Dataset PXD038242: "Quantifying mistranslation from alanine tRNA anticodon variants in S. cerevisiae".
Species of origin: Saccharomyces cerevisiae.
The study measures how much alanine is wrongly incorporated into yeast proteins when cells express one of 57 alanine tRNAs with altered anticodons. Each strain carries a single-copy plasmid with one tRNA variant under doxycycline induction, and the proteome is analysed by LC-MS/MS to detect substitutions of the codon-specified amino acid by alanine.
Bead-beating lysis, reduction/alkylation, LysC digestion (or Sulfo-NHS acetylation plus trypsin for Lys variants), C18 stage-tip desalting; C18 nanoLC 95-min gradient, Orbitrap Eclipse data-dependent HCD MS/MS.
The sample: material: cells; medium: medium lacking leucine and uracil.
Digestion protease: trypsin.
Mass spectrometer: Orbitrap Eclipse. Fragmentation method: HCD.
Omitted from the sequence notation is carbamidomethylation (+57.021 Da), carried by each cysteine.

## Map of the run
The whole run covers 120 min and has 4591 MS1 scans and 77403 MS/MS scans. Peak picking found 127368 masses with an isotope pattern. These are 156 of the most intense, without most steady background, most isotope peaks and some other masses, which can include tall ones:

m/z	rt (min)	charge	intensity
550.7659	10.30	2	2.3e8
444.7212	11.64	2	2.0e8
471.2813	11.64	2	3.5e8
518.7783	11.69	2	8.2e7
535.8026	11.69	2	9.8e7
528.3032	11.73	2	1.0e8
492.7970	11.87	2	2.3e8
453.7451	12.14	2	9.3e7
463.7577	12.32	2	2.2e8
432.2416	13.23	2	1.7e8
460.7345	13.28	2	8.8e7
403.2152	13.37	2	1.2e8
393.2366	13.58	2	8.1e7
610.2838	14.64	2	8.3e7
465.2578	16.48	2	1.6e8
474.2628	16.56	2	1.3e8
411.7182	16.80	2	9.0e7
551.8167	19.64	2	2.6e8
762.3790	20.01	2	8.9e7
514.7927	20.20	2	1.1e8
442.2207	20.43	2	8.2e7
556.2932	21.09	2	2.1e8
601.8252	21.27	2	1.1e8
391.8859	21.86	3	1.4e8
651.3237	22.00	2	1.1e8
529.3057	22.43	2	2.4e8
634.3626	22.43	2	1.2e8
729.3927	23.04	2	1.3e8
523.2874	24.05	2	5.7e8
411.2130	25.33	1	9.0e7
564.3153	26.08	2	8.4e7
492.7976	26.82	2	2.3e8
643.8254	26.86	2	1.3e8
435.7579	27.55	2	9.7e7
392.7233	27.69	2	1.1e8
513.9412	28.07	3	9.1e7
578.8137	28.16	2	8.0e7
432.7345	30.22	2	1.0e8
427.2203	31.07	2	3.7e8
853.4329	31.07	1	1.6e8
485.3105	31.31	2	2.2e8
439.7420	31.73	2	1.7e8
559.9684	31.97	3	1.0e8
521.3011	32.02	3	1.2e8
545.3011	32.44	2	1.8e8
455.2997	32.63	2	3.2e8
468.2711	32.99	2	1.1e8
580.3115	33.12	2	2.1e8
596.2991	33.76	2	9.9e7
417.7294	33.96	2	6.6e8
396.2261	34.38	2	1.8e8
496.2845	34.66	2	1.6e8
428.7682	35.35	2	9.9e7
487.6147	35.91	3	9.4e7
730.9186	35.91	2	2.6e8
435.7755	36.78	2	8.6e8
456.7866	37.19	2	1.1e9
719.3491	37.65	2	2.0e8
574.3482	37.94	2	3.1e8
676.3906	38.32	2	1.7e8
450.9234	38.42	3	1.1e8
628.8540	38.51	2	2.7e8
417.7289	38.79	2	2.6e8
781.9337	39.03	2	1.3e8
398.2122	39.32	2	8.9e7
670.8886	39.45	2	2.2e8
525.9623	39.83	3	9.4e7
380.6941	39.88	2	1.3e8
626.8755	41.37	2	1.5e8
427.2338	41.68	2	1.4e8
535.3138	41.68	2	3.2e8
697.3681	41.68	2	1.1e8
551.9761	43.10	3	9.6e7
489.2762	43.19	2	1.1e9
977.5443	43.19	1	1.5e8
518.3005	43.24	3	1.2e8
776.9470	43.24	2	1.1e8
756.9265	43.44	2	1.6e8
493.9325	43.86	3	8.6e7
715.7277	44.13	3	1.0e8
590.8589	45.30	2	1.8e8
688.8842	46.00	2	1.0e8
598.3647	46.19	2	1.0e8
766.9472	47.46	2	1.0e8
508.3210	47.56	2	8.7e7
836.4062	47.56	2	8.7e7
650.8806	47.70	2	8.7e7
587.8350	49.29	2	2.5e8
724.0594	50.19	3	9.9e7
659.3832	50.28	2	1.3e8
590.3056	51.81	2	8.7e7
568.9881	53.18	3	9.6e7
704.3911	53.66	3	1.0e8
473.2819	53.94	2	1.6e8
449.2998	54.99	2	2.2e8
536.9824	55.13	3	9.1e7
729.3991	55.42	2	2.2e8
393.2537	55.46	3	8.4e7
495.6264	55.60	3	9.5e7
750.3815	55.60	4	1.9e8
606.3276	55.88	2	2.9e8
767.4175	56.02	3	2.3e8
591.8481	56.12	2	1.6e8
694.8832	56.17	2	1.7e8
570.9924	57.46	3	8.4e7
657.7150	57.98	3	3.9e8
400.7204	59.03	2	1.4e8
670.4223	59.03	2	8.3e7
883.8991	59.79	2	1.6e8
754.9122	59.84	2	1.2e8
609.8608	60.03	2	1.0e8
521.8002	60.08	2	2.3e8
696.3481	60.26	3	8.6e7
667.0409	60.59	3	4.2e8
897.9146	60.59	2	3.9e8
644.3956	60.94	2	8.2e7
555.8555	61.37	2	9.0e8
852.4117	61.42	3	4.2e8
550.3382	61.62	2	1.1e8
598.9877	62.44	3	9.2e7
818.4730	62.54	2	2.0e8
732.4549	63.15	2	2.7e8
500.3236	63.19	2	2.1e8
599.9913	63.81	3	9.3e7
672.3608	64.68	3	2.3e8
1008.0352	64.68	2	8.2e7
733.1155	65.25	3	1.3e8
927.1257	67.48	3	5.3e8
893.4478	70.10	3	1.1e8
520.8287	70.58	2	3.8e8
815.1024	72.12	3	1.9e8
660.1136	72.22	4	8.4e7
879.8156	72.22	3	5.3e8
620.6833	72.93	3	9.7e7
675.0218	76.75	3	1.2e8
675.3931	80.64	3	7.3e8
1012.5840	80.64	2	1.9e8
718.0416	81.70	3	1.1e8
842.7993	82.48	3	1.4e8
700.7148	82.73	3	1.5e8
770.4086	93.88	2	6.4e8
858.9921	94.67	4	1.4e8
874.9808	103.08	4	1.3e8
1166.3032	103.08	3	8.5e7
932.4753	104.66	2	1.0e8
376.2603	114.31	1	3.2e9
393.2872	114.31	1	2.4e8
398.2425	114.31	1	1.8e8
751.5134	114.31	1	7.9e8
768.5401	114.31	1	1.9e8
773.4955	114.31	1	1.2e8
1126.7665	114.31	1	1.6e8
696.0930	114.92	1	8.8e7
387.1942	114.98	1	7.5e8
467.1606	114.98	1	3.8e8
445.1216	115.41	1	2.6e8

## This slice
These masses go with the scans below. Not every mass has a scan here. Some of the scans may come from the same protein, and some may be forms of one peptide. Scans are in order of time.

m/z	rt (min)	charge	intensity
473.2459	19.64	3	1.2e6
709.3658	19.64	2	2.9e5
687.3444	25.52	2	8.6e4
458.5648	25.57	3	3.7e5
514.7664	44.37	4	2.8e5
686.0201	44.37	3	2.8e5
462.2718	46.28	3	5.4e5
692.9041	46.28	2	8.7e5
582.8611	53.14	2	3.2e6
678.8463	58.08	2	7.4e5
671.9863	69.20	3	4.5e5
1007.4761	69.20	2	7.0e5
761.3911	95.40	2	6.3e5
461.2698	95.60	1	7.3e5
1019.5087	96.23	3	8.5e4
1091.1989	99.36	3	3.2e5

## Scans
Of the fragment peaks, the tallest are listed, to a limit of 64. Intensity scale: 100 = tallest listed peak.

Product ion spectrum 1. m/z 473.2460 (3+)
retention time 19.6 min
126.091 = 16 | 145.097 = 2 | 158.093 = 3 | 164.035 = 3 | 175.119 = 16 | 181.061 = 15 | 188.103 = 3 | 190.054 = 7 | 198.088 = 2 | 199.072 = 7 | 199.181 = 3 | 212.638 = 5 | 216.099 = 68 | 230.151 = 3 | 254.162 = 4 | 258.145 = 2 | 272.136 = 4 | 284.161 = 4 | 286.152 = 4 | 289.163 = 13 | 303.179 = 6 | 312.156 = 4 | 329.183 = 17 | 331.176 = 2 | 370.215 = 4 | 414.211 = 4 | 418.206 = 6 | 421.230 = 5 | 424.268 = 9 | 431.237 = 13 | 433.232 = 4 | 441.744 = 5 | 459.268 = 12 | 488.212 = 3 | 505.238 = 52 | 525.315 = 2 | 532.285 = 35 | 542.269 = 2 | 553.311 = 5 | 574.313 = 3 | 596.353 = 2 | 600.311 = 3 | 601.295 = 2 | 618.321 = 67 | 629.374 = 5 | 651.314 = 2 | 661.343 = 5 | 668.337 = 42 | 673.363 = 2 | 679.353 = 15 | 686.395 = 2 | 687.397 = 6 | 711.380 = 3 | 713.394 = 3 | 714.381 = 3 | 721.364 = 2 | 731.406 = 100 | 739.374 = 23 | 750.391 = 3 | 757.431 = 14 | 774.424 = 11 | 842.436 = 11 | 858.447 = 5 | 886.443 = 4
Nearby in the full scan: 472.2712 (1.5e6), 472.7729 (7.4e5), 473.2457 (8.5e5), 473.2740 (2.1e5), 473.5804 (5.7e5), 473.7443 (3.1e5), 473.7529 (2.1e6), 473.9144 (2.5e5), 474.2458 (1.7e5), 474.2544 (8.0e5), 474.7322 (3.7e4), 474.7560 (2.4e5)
Interpreted peaks: 175.119 is y1 +R; 303.179 is y2 +Q; 431.237 is y3 +Q; 532.285 is y4 +T; 679.353 is y5 +F; 750.391 is y6 +A; 254.162 is b2 +RP; 424.268 is b3 +K[+42.0106]; 212.638 is b3^2+; 553.311 is b4 +E; 668.337 is b5 +D; 739.374 is b6 +A; 886.443 is b7 +F; 158.093 is y1-17; 286.152 is y2-17; 414.211 is y3-17; 661.343 is y5-18; 331.176 is y5-18^2+; 651.314 is b5-17; 721.364 is b6-18; 525.315 is a4; 711.380 is a6; 858.447 is a7; 505.238 is internal FTQQ; 126.091 is imm K(ac)-17
Sequences that fit:
- RPK[+42.0106]EDAFTQQR (99%)

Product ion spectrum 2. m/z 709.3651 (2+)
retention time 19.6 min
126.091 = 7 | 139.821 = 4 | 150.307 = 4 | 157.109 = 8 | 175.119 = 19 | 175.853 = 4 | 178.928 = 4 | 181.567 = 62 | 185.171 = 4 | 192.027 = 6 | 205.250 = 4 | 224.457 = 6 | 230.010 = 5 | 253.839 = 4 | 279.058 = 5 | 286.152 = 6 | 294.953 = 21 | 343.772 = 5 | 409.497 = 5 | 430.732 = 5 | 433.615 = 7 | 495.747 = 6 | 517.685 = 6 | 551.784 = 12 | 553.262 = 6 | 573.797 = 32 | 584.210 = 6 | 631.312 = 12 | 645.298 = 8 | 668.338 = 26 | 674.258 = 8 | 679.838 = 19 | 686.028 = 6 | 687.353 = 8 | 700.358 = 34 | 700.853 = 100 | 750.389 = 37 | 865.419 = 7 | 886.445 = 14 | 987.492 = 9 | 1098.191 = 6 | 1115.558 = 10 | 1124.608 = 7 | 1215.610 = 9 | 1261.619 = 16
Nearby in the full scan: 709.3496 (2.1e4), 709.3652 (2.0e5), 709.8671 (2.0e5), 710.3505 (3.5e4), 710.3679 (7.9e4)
Same neutral mass as scan 1, at another charge and at about the same time. Recurring here: that scan's b5, b7, y1 and y6.
Interpreted peaks: 175.119 is y1 +R; 750.389 is y6; 865.419 is y7 +D; 1261.619 is y10 +PK[+42.0106]E; 631.312 is y10^2+; 668.338 is b5; 886.445 is b7 +AF; 987.492 is b8 +T; 1115.558 is b9 +Q; 157.109 is y1-18; 286.152 is y2-17; 700.358 is precursor-18^2+; 700.853 is precursor-17^2+; 126.091 is imm K(ac)-17
Sequences that fit:
- RPK[+42.0106]EDAFTQQR (99%)

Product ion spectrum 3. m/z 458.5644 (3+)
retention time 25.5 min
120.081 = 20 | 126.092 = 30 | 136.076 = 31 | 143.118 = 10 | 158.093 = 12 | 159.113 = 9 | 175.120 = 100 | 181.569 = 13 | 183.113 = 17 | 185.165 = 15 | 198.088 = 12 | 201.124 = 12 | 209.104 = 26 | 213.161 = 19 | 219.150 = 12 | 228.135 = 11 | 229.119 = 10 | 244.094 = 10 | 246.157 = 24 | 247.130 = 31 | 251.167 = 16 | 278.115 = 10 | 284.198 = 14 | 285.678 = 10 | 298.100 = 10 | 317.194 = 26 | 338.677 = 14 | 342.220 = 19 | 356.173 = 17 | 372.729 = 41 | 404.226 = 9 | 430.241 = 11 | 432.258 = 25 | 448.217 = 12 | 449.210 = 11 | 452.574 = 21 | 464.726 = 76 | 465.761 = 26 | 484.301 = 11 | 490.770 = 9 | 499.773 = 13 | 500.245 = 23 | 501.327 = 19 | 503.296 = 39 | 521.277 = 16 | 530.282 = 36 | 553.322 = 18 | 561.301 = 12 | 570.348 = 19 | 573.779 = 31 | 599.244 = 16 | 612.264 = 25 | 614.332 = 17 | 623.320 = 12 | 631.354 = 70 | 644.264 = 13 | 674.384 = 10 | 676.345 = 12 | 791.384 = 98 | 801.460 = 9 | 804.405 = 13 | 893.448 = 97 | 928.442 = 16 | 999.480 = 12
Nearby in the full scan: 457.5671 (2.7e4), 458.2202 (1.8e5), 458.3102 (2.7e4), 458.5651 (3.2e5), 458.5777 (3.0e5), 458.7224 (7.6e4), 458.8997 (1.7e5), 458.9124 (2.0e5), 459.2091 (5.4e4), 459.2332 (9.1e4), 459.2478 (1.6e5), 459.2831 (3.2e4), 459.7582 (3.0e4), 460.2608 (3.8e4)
Interpreted peaks: 175.120 is y1 +R; 432.258 is y4 +GLS; 503.296 is y5 +A; 631.354 is y6 +Q; 791.384 is y7 +C; 928.442 is y8 +H; 464.726 is y8^2+; 999.480 is y9 +A; 500.245 is y9^2+; 573.779 is y10^2+ +F; 623.320 is y11^2+ +V; 228.135 is b3 +GAV; 158.093 is y1-17; 614.332 is y6-17; 356.173 is internal FAH; 120.081 is imm F
Sequences that fit:
- GAVFAHCQAGLSR (99%)

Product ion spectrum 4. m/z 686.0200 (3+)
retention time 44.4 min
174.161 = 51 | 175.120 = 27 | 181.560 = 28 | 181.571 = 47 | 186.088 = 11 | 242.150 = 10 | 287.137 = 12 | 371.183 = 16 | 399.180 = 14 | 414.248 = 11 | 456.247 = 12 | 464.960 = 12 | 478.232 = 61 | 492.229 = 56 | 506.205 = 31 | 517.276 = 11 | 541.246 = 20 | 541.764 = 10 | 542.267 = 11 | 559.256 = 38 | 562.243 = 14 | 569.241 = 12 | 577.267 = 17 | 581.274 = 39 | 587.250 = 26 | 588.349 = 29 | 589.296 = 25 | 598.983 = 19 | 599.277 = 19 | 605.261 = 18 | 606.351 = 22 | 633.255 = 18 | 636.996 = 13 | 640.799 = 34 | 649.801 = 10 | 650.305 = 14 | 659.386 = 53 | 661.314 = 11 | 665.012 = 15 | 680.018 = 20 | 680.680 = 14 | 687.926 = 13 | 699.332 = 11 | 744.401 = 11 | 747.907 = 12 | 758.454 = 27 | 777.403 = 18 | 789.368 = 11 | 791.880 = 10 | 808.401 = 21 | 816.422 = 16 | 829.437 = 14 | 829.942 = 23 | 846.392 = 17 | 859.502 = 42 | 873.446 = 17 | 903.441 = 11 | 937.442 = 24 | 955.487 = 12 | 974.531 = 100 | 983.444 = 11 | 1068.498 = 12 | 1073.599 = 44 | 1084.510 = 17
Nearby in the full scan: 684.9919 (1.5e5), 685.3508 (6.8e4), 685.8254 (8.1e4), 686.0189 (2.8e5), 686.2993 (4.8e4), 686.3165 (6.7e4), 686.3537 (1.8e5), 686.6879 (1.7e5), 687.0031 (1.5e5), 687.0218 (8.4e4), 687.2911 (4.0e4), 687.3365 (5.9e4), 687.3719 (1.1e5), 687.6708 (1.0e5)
Interpreted peaks: 175.120 is y1 +R; 588.349 is y5; 659.386 is y6 +A; 758.454 is y7 +V; 859.502 is y8 +T; 974.531 is y9 +D; 1073.599 is y10 +V; 747.907 is y14^2+; 829.437 is y15^2+ +Y; 598.983 is y16^3+ +H; 636.996 is y18^3+ +GG; 399.180 is b4; 562.243 is b5 +Y; 661.314 is b6 +V; 789.368 is b7 +Q; 846.392 is b8 +G; 983.444 is b9 +H; 492.229 is b9^2+; 541.764 is b10^2+ +V; 599.277 is b11^2+ +D; 649.801 is b12^2+ +T; 699.332 is b13^2+ +V; 791.880 is b15^2+ +AN; 640.799 is b12-18^2+; 371.183 is a4; 680.018 is precursor-18^3+; 186.088 is internal QG; 542.267 is b10^2+ isotope; 650.305 is b12^2+ isotope; 829.942 is y15^2+ isotope
Sequences that fit:
- FGGHYVQGHVDTVANIVSR (99%)

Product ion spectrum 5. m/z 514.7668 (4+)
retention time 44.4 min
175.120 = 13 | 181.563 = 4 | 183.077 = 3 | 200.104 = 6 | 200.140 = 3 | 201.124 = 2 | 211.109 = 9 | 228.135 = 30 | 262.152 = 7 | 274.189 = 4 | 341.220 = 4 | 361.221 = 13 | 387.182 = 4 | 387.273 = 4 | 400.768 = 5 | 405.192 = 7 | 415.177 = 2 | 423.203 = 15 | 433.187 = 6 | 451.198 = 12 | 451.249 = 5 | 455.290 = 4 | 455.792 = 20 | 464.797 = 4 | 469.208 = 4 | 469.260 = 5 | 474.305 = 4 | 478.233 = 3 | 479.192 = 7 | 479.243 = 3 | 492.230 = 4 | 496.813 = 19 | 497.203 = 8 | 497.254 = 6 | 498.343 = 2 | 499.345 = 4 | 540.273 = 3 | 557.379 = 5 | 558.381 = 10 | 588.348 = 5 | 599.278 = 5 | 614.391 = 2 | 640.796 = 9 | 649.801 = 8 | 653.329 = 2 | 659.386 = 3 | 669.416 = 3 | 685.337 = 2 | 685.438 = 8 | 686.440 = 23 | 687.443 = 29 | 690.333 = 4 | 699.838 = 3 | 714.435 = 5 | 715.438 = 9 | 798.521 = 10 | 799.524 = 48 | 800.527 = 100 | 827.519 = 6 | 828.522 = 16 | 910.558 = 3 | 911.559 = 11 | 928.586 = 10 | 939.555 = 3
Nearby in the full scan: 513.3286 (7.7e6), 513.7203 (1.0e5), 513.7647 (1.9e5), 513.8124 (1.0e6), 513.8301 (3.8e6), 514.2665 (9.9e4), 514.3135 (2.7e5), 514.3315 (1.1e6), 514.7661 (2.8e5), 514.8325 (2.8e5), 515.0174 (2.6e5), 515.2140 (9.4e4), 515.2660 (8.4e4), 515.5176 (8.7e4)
Same neutral mass as scan 4, in a different charge state and at about the same time. Shared peaks include that scan's b9^2+, b11^2+, b12^2+, y1, y5 and y6.
Interpreted peaks: 175.120 is y1 +R; 262.152 is y2 +S; 361.221 is y3 +V; 474.305 is y4 +I; 588.348 is y5 +N; 659.386 is y6 +A; 492.230 is b9^2+; 599.278 is b11^2+ +VD; 649.801 is b12^2+ +T; 640.796 is b12-18^2+; 690.333 is b13-18^2+
Sequences that fit:
- FGGHYVQGHVDTVANIVSR (90%)

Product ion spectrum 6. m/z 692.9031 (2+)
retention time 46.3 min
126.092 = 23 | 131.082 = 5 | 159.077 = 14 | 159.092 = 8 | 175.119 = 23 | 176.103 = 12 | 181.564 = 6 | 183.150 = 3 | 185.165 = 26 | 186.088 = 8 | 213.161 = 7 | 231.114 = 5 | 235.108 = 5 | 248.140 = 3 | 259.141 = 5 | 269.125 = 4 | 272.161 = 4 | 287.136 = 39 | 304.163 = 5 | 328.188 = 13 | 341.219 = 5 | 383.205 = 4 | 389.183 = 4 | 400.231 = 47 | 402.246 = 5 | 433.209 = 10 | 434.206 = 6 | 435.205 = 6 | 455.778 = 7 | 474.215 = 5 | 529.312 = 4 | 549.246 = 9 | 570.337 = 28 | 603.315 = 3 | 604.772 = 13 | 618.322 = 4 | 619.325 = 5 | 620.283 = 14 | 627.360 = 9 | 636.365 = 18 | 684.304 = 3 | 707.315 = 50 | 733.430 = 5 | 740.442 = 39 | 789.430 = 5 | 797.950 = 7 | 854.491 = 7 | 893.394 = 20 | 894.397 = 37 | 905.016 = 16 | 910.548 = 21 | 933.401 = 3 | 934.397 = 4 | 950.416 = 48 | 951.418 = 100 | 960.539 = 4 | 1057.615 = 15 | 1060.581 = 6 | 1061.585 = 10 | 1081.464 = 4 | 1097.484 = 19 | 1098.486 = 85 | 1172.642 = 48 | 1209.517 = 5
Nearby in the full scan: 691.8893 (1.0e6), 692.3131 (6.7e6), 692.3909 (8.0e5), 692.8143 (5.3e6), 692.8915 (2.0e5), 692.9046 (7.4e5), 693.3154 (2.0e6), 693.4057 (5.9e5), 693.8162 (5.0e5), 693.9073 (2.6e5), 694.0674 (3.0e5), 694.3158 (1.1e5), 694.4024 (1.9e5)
Interpreted peaks: 175.119 is y1 +R; 400.231 is y3 +PQ; 570.337 is y4 +K[+42.0106]; 740.442 is y5 +K[+42.0106]; 910.548 is y6 +K[+42.0106]; 455.778 is y6^2+; 1057.615 is y7 +F; 529.312 is y7^2+; 1172.642 is y8 +D; 636.365 is y9^2+ +V; 213.161 is b2 +LV; 328.188 is b3 +D; 383.205 is y3-17; 185.165 is a2; 433.209 is internal DFK[+42.0106]; 603.315 is internal DFK[+42.0106]K[+42.0106]; 126.092 is imm K(ac)-17
Sequences that fit:
- LVDFK[+42.0106]K[+42.0106]K[+42.0106]PQR (90%)

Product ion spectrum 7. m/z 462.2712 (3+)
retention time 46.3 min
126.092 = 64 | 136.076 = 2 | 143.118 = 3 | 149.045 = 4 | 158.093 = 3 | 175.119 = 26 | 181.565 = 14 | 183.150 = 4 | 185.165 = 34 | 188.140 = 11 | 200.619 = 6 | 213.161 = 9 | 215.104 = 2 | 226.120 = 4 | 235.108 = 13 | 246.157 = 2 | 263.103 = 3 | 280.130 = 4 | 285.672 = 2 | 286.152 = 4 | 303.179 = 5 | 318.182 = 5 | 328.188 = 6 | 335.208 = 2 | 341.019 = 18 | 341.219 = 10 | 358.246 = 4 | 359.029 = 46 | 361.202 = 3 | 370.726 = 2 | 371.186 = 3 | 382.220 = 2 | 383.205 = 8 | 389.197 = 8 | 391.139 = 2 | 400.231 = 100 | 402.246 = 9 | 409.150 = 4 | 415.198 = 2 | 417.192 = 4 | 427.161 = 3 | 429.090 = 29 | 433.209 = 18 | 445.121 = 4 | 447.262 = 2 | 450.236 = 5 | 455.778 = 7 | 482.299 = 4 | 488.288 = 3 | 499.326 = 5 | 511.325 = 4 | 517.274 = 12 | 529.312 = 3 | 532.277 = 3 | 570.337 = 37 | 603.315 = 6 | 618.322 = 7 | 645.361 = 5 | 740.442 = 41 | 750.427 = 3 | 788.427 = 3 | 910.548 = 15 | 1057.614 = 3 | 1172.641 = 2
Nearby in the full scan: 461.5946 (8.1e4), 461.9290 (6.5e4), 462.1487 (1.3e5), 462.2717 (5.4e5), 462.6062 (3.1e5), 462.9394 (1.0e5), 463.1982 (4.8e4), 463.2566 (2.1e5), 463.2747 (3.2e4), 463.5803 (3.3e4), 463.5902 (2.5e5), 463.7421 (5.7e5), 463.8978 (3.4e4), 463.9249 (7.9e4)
The same neutral mass as scan 6, in a different charge state and at about the same time. Recurring here: scan 6's y3, y4, y5, y6, y6^2+, y7, y7^2+ and y8.
Interpreted peaks: 175.119 is y1 +R; 303.179 is y2 +Q; 400.231 is y3 +P; 200.619 is y3^2+; 570.337 is y4 +K[+42.0106]; 285.672 is y4^2+; 740.442 is y5 +K[+42.0106]; 370.726 is y5^2+; 910.548 is y6 +K[+42.0106]; 455.778 is y6^2+; 1057.614 is y7 +F; 529.312 is y7^2+; 1172.641 is y8 +D; 213.161 is b2 +LV; 328.188 is b3 +D; 645.361 is b5 +FK[+42.0106]; 158.093 is y1-17; 286.152 is y2-17; 382.220 is y3-18; 383.205 is y3-17; 447.262 is y6-17^2+; 185.165 is a2; 215.104 is internal VD; 226.120 is internal PQ; 235.108 is internal DF-28; 263.103 is internal DF; 318.182 is internal FK[+42.0106]; 341.219 is internal K[+42.0106]K[+42.0106]; 433.209 is internal DFK[+42.0106]; 488.288 is internal FK[+42.0106]K[+42.0106]; 511.325 is internal K[+42.0106]K[+42.0106]K[+42.0106]; 532.277 is internal VDFK[+42.0106]; 603.315 is internal DFK[+42.0106]K[+42.0106]; 126.092 is imm K(ac)-17; 143.118 is imm K(ac)
Sequences that fit:
- LVDFK[+42.0106]K[+42.0106]K[+42.0106]PQR (90%)

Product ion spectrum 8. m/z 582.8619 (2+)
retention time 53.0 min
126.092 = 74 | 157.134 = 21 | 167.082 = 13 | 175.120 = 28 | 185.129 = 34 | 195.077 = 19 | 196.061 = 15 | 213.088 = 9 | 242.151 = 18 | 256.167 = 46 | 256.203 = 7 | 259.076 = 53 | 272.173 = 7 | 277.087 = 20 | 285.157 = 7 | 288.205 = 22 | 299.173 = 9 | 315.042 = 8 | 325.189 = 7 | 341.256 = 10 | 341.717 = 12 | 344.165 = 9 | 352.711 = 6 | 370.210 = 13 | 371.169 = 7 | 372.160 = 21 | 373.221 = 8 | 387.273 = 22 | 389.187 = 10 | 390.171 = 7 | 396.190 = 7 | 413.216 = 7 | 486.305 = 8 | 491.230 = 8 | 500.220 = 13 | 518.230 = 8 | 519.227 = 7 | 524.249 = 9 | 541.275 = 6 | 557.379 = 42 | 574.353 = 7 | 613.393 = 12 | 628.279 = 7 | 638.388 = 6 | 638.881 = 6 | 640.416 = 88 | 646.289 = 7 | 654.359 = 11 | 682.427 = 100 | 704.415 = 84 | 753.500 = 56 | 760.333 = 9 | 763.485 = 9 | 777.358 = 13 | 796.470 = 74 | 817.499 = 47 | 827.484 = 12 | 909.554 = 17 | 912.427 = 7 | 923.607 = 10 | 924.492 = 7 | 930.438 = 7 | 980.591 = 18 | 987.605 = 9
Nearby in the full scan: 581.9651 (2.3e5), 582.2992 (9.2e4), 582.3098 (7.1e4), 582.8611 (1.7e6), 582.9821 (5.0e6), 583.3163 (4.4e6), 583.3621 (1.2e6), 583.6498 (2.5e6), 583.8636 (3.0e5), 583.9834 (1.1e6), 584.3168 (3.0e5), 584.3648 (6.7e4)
Interpreted peaks: 175.120 is y1 +R; 272.173 is y2 +P; 373.221 is y3 +T; 486.305 is y4 +L; 682.427 is y6 +PV; 341.717 is y6^2+; 796.470 is y7 +N; 909.554 is y8 +I; 980.591 is y9 +A; 185.129 is b2 +LA; 256.167 is b3 +A; 157.134 is a2; 574.353 is precursor-17^2+; 299.173 is internal AIN; 325.189 is internal INP; 370.210 is internal AAIN
Sequences that fit:
- LAAINPVLTPR (99%)

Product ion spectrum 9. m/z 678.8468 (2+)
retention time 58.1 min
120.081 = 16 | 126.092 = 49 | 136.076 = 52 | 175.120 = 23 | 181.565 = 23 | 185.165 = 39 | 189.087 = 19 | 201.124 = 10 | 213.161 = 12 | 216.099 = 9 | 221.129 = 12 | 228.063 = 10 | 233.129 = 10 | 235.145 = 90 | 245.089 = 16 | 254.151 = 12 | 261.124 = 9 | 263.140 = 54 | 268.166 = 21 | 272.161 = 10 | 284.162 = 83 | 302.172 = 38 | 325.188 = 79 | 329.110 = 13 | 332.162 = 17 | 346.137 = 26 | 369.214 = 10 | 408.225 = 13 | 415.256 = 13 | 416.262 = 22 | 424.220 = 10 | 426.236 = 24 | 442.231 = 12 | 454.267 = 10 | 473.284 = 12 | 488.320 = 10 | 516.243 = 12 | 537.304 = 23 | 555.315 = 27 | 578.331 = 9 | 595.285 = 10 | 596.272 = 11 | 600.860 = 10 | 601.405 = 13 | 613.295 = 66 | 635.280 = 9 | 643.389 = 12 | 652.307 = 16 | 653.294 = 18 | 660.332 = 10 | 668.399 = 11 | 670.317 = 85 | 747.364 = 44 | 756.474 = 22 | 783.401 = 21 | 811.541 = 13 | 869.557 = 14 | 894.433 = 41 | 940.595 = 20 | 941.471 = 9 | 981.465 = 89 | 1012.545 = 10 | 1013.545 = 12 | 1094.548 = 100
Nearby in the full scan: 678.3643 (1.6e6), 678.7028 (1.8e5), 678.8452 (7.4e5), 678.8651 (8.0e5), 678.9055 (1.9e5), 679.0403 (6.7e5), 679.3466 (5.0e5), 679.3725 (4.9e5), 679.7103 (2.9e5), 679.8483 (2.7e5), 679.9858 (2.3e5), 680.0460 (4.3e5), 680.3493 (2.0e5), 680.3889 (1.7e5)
Interpreted peaks: 175.120 is y1 +R; 416.262 is y3 +QI; 660.332 is y5 +ED; 747.364 is y6 +S; 894.433 is y7 +F; 981.465 is y8 +S; 1094.548 is y9 +L; 263.140 is b2 +YV; 235.145 is a2; 120.081 is imm F; 136.076 is imm Y
Sequences that fit:
- YVLSFSEDQIR (99%)

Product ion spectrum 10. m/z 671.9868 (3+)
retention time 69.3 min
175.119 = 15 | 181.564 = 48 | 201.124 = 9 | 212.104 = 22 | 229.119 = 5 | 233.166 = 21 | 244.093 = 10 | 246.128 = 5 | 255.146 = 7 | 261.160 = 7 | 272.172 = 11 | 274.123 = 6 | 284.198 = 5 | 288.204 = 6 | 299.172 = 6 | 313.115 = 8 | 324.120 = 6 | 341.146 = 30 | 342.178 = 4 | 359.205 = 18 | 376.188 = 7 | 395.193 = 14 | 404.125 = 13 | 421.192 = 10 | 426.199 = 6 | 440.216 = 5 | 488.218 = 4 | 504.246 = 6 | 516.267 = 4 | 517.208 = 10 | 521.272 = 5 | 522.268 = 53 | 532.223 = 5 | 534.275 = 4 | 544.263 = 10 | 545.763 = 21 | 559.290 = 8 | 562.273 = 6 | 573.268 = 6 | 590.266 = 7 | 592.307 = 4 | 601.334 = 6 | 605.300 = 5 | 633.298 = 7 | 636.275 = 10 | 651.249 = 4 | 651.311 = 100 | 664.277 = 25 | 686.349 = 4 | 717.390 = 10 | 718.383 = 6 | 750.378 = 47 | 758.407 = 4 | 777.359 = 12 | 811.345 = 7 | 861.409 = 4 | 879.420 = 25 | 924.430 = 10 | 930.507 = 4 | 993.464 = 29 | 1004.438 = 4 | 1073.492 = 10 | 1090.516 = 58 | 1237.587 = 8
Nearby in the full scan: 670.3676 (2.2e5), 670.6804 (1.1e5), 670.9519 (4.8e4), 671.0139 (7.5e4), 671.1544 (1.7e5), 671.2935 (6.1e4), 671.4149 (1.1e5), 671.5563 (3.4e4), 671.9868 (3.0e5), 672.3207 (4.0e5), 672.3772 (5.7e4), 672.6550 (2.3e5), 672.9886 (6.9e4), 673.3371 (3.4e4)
Interpreted peaks: 175.119 is y1 +R; 272.172 is y2 +P; 359.205 is y3 +S; 522.268 is y4 +Y; 651.311 is y5 +E; 750.378 is y6 +V; 879.420 is y7 +E; 440.216 is y7^2+; 993.464 is y8 +N; 1090.516 is y9 +P; 545.763 is y9^2+; 1237.587 is y10 +F; 261.160 is b2 +FI; 376.188 is b3 +D; 504.246 is b4 +Q; 664.277 is b5 +C; 777.359 is b6 +L; 924.430 is b7 +F; 255.146 is y2-17; 342.178 is y3-17; 633.298 is y5-18; 861.409 is y7-18; 1073.492 is y9-17; 233.166 is a2; 201.124 is internal ID-28; 212.104 is internal PN; 229.119 is internal ID; 244.093 is internal DQ; 246.128 is internal CL-28; 274.123 is internal CL; 341.146 is internal PNE; 404.125 is internal DQC; 421.192 is internal CLF; 488.218 is internal FPNE; 517.208 is internal IDQC
Sequences that fit:
- FIDQCLFPNEVEYSPR (99%)

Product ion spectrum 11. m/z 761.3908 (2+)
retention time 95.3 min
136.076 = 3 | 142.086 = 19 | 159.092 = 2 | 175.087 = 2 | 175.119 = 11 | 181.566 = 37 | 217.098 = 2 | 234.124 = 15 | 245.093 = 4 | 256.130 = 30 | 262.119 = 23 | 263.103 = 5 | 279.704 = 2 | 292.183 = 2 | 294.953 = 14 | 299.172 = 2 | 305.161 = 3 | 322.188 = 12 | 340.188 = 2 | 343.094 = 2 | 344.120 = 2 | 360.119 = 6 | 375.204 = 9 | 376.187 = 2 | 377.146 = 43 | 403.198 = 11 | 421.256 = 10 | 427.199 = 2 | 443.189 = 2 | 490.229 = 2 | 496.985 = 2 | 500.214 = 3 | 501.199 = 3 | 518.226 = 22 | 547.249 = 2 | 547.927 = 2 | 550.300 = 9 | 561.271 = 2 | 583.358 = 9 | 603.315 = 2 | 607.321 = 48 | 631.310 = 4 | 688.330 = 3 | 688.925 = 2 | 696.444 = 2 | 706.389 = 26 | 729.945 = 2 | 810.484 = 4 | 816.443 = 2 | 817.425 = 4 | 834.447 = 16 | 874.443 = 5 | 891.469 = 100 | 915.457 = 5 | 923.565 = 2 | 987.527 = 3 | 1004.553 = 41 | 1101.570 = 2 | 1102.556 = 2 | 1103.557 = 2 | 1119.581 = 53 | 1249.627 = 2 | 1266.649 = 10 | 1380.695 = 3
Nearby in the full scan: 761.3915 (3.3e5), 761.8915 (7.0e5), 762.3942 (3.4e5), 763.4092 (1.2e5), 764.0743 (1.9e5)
Interpreted peaks: 175.119 is y1 +R; 322.188 is y2 +F; 421.256 is y3 +V; 550.300 is y4 +E; 607.321 is y5 +G; 706.389 is y6 +V; 834.447 is y7 +Q; 891.469 is y8 +G; 1004.553 is y9 +L; 1119.581 is y10 +D; 1266.649 is y11 +F; 1380.695 is y12 +N; 142.086 is b1 +[+42.0106]-V; 256.130 is b2 +N; 403.198 is b3 +F; 518.226 is b4 +D; 631.310 is b5 +L; 688.330 is b6 +G; 915.457 is b8 +QV; 305.161 is y2-17; 816.443 is y7-18; 817.425 is y7-17; 874.443 is y8-17; 987.527 is y9-17; 1101.570 is y10-18; 1102.556 is y10-17; 1249.627 is y11-17; 500.214 is b4-18; 501.199 is b4-17; 375.204 is a3; 490.229 is a4; 603.315 is a5; 234.124 is internal NF-28; 262.119 is internal NF; 263.103 is internal FD; 299.172 is internal LGQ; 376.187 is internal FDL; 377.146 is internal NFD; 1103.557 is y10-17 isotope
Sequences that fit:
- [+42.0106]-VNFDLGQVGEVFR (99%)

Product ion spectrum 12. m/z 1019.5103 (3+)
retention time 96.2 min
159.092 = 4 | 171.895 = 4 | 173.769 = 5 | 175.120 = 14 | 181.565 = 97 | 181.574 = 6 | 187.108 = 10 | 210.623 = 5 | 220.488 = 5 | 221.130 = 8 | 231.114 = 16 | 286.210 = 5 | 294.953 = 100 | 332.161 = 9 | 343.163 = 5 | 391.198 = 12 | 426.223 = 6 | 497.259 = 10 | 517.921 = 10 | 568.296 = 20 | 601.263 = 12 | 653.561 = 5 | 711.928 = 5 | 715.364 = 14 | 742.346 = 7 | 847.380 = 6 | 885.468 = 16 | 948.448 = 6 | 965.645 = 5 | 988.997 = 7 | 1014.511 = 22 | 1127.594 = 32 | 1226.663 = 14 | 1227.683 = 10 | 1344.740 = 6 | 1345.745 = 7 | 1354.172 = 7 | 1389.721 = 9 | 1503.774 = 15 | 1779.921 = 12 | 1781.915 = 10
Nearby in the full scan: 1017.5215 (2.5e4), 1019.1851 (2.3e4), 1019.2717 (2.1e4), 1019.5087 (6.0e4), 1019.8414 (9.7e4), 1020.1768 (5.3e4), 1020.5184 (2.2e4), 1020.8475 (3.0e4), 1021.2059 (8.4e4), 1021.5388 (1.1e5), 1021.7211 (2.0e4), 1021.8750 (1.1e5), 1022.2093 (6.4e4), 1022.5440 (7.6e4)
Interpreted peaks: 175.120 is y1 +R; 426.223 is y3 +NH; 497.259 is y4 +A; 568.296 is y5 +A; 715.364 is y6 +F; 885.468 is y7 +K[+42.0106]; 1014.511 is y8 +E; 1127.594 is y9 +L; 1226.663 is y10 +V; 1389.721 is y11 +Y; 1503.774 is y12 +N; 1779.921 is y14 +YL; 1354.172 is y22^2+; 231.114 is b2-18; 332.161 is b3-18; 221.130 is a2; 391.198 is internal YLN; 601.263 is internal PSDMK[+42.0106]
Sequences that fit:
- FTTPSDMK[+42.0106]NNVYLNYVLEK[+42.0106]FAANHR (85%)

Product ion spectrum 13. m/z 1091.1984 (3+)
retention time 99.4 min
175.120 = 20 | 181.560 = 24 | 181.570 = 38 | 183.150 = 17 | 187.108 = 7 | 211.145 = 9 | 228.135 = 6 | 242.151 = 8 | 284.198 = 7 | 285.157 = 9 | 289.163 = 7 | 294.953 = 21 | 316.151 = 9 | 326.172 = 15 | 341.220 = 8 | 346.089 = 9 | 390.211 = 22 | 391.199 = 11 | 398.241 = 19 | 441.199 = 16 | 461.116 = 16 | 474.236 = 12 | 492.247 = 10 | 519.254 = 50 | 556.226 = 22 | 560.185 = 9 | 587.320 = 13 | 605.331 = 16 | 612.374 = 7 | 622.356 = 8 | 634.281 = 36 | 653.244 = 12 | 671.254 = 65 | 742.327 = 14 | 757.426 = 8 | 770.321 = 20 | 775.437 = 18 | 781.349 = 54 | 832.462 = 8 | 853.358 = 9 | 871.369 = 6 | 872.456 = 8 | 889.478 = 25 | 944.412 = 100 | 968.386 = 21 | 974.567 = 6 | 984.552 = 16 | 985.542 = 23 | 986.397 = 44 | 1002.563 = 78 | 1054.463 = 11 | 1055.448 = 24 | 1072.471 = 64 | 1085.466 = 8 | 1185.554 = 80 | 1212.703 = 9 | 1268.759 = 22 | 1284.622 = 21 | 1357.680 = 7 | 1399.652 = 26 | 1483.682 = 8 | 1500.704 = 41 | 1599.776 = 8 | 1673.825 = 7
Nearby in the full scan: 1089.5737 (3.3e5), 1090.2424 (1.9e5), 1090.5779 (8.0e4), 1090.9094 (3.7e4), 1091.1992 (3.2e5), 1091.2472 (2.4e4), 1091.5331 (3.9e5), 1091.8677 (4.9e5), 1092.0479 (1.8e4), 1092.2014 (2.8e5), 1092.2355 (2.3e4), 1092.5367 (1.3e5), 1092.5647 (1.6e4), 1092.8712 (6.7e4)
Interpreted peaks: 175.120 is y1 +R; 289.163 is y2 +N; 390.211 is y3 +T; 519.254 is y4 +E; 634.281 is y5 +D; 781.349 is y6 +F; 944.412 is y7 +Y; 1072.471 is y8 +Q; 1185.554 is y9 +L; 1284.622 is y10 +V; 1399.652 is y11 +D; 1500.704 is y12 +T; 1599.776 is y13 +V; 228.135 is b2 +K[+42.0106]G; 391.199 is b3 +Y; 492.247 is b4 +T; 605.331 is b5 +L; 775.437 is b6 +K[+42.0106]; 889.478 is b7 +N; 1002.563 is b8 +I; 1212.703 is b10 +PI; 1054.463 is y8-18; 1055.448 is y8-17; 1483.682 is y12-17; 474.236 is b4-18; 587.320 is b5-18; 757.426 is b6-18; 872.456 is b7-17; 984.552 is b8-18; 985.542 is b8-17; 974.567 is a8; 183.150 is internal IP-28; 211.145 is internal IP; 242.151 is internal LQ; 284.198 is internal LK[+42.0106]; 285.157 is internal K[+42.0106]N; 316.151 is internal DVT; 326.172 is internal PID; 341.220 is internal VLQ; 346.089 is internal DDD; 398.241 is internal LK[+42.0106]N; 441.199 is internal PIDD; 461.116 is internal DDDD; 556.226 is internal PIDDD; 671.254 is internal PIDDDD
Sequences that fit:
- K[+42.0106]GYTLK[+42.0106]NIPIDDDDVTDVLQYFDETNR (85%)

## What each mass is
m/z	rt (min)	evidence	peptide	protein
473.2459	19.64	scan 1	RPK[+42.0106]EDAFTQQR	LEM3
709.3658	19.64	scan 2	RPK[+42.0106]EDAFTQQR	LEM3
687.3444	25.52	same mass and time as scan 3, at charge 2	GAVFAHCQAGLSR	YVH1
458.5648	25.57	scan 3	GAVFAHCQAGLSR	YVH1
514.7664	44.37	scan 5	FGGHYVQGHVDTVANIVSR	RIB5
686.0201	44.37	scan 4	FGGHYVQGHVDTVANIVSR	RIB5
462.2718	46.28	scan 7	LVDFK[+42.0106]K[+42.0106]K[+42.0106]PQR	YVH1
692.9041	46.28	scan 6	LVDFK[+42.0106]K[+42.0106]K[+42.0106]PQR	YVH1
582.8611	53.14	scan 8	LAAINPVLTPR	LEM3
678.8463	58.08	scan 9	YVLSFSEDQIR	LEM3
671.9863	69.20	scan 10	FIDQCLFPNEVEYSPR	YVH1
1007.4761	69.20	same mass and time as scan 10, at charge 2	FIDQCLFPNEVEYSPR	YVH1
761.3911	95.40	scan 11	[+42.0106]-VNFDLGQVGEVFR	LEM3
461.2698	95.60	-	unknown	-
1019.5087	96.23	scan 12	FTTPSDMK[+42.0106]NNVYLNYVLEK[+42.0106]FAANHR	LEM3
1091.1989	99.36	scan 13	K[+42.0106]GYTLK[+42.0106]NIPIDDDDVTDVLQYFDETNR	YVH1

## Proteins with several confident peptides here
- Scans 1, 2, 8, 9, 11 and 12: 5 peptides of Phospholipid-transporting ATPase accessory subunit LEM3 (LEM3, P42838). These scans cover residues 2-14, 52-73, 163-187 and 189-199 of its 414 residues.
- Scans 3, 6, 7, 10 and 13: 4 peptides of Tyrosine-protein phosphatase YVH1 (YVH1, Q02256). These scans cover residues 58-123 of its 364 residues.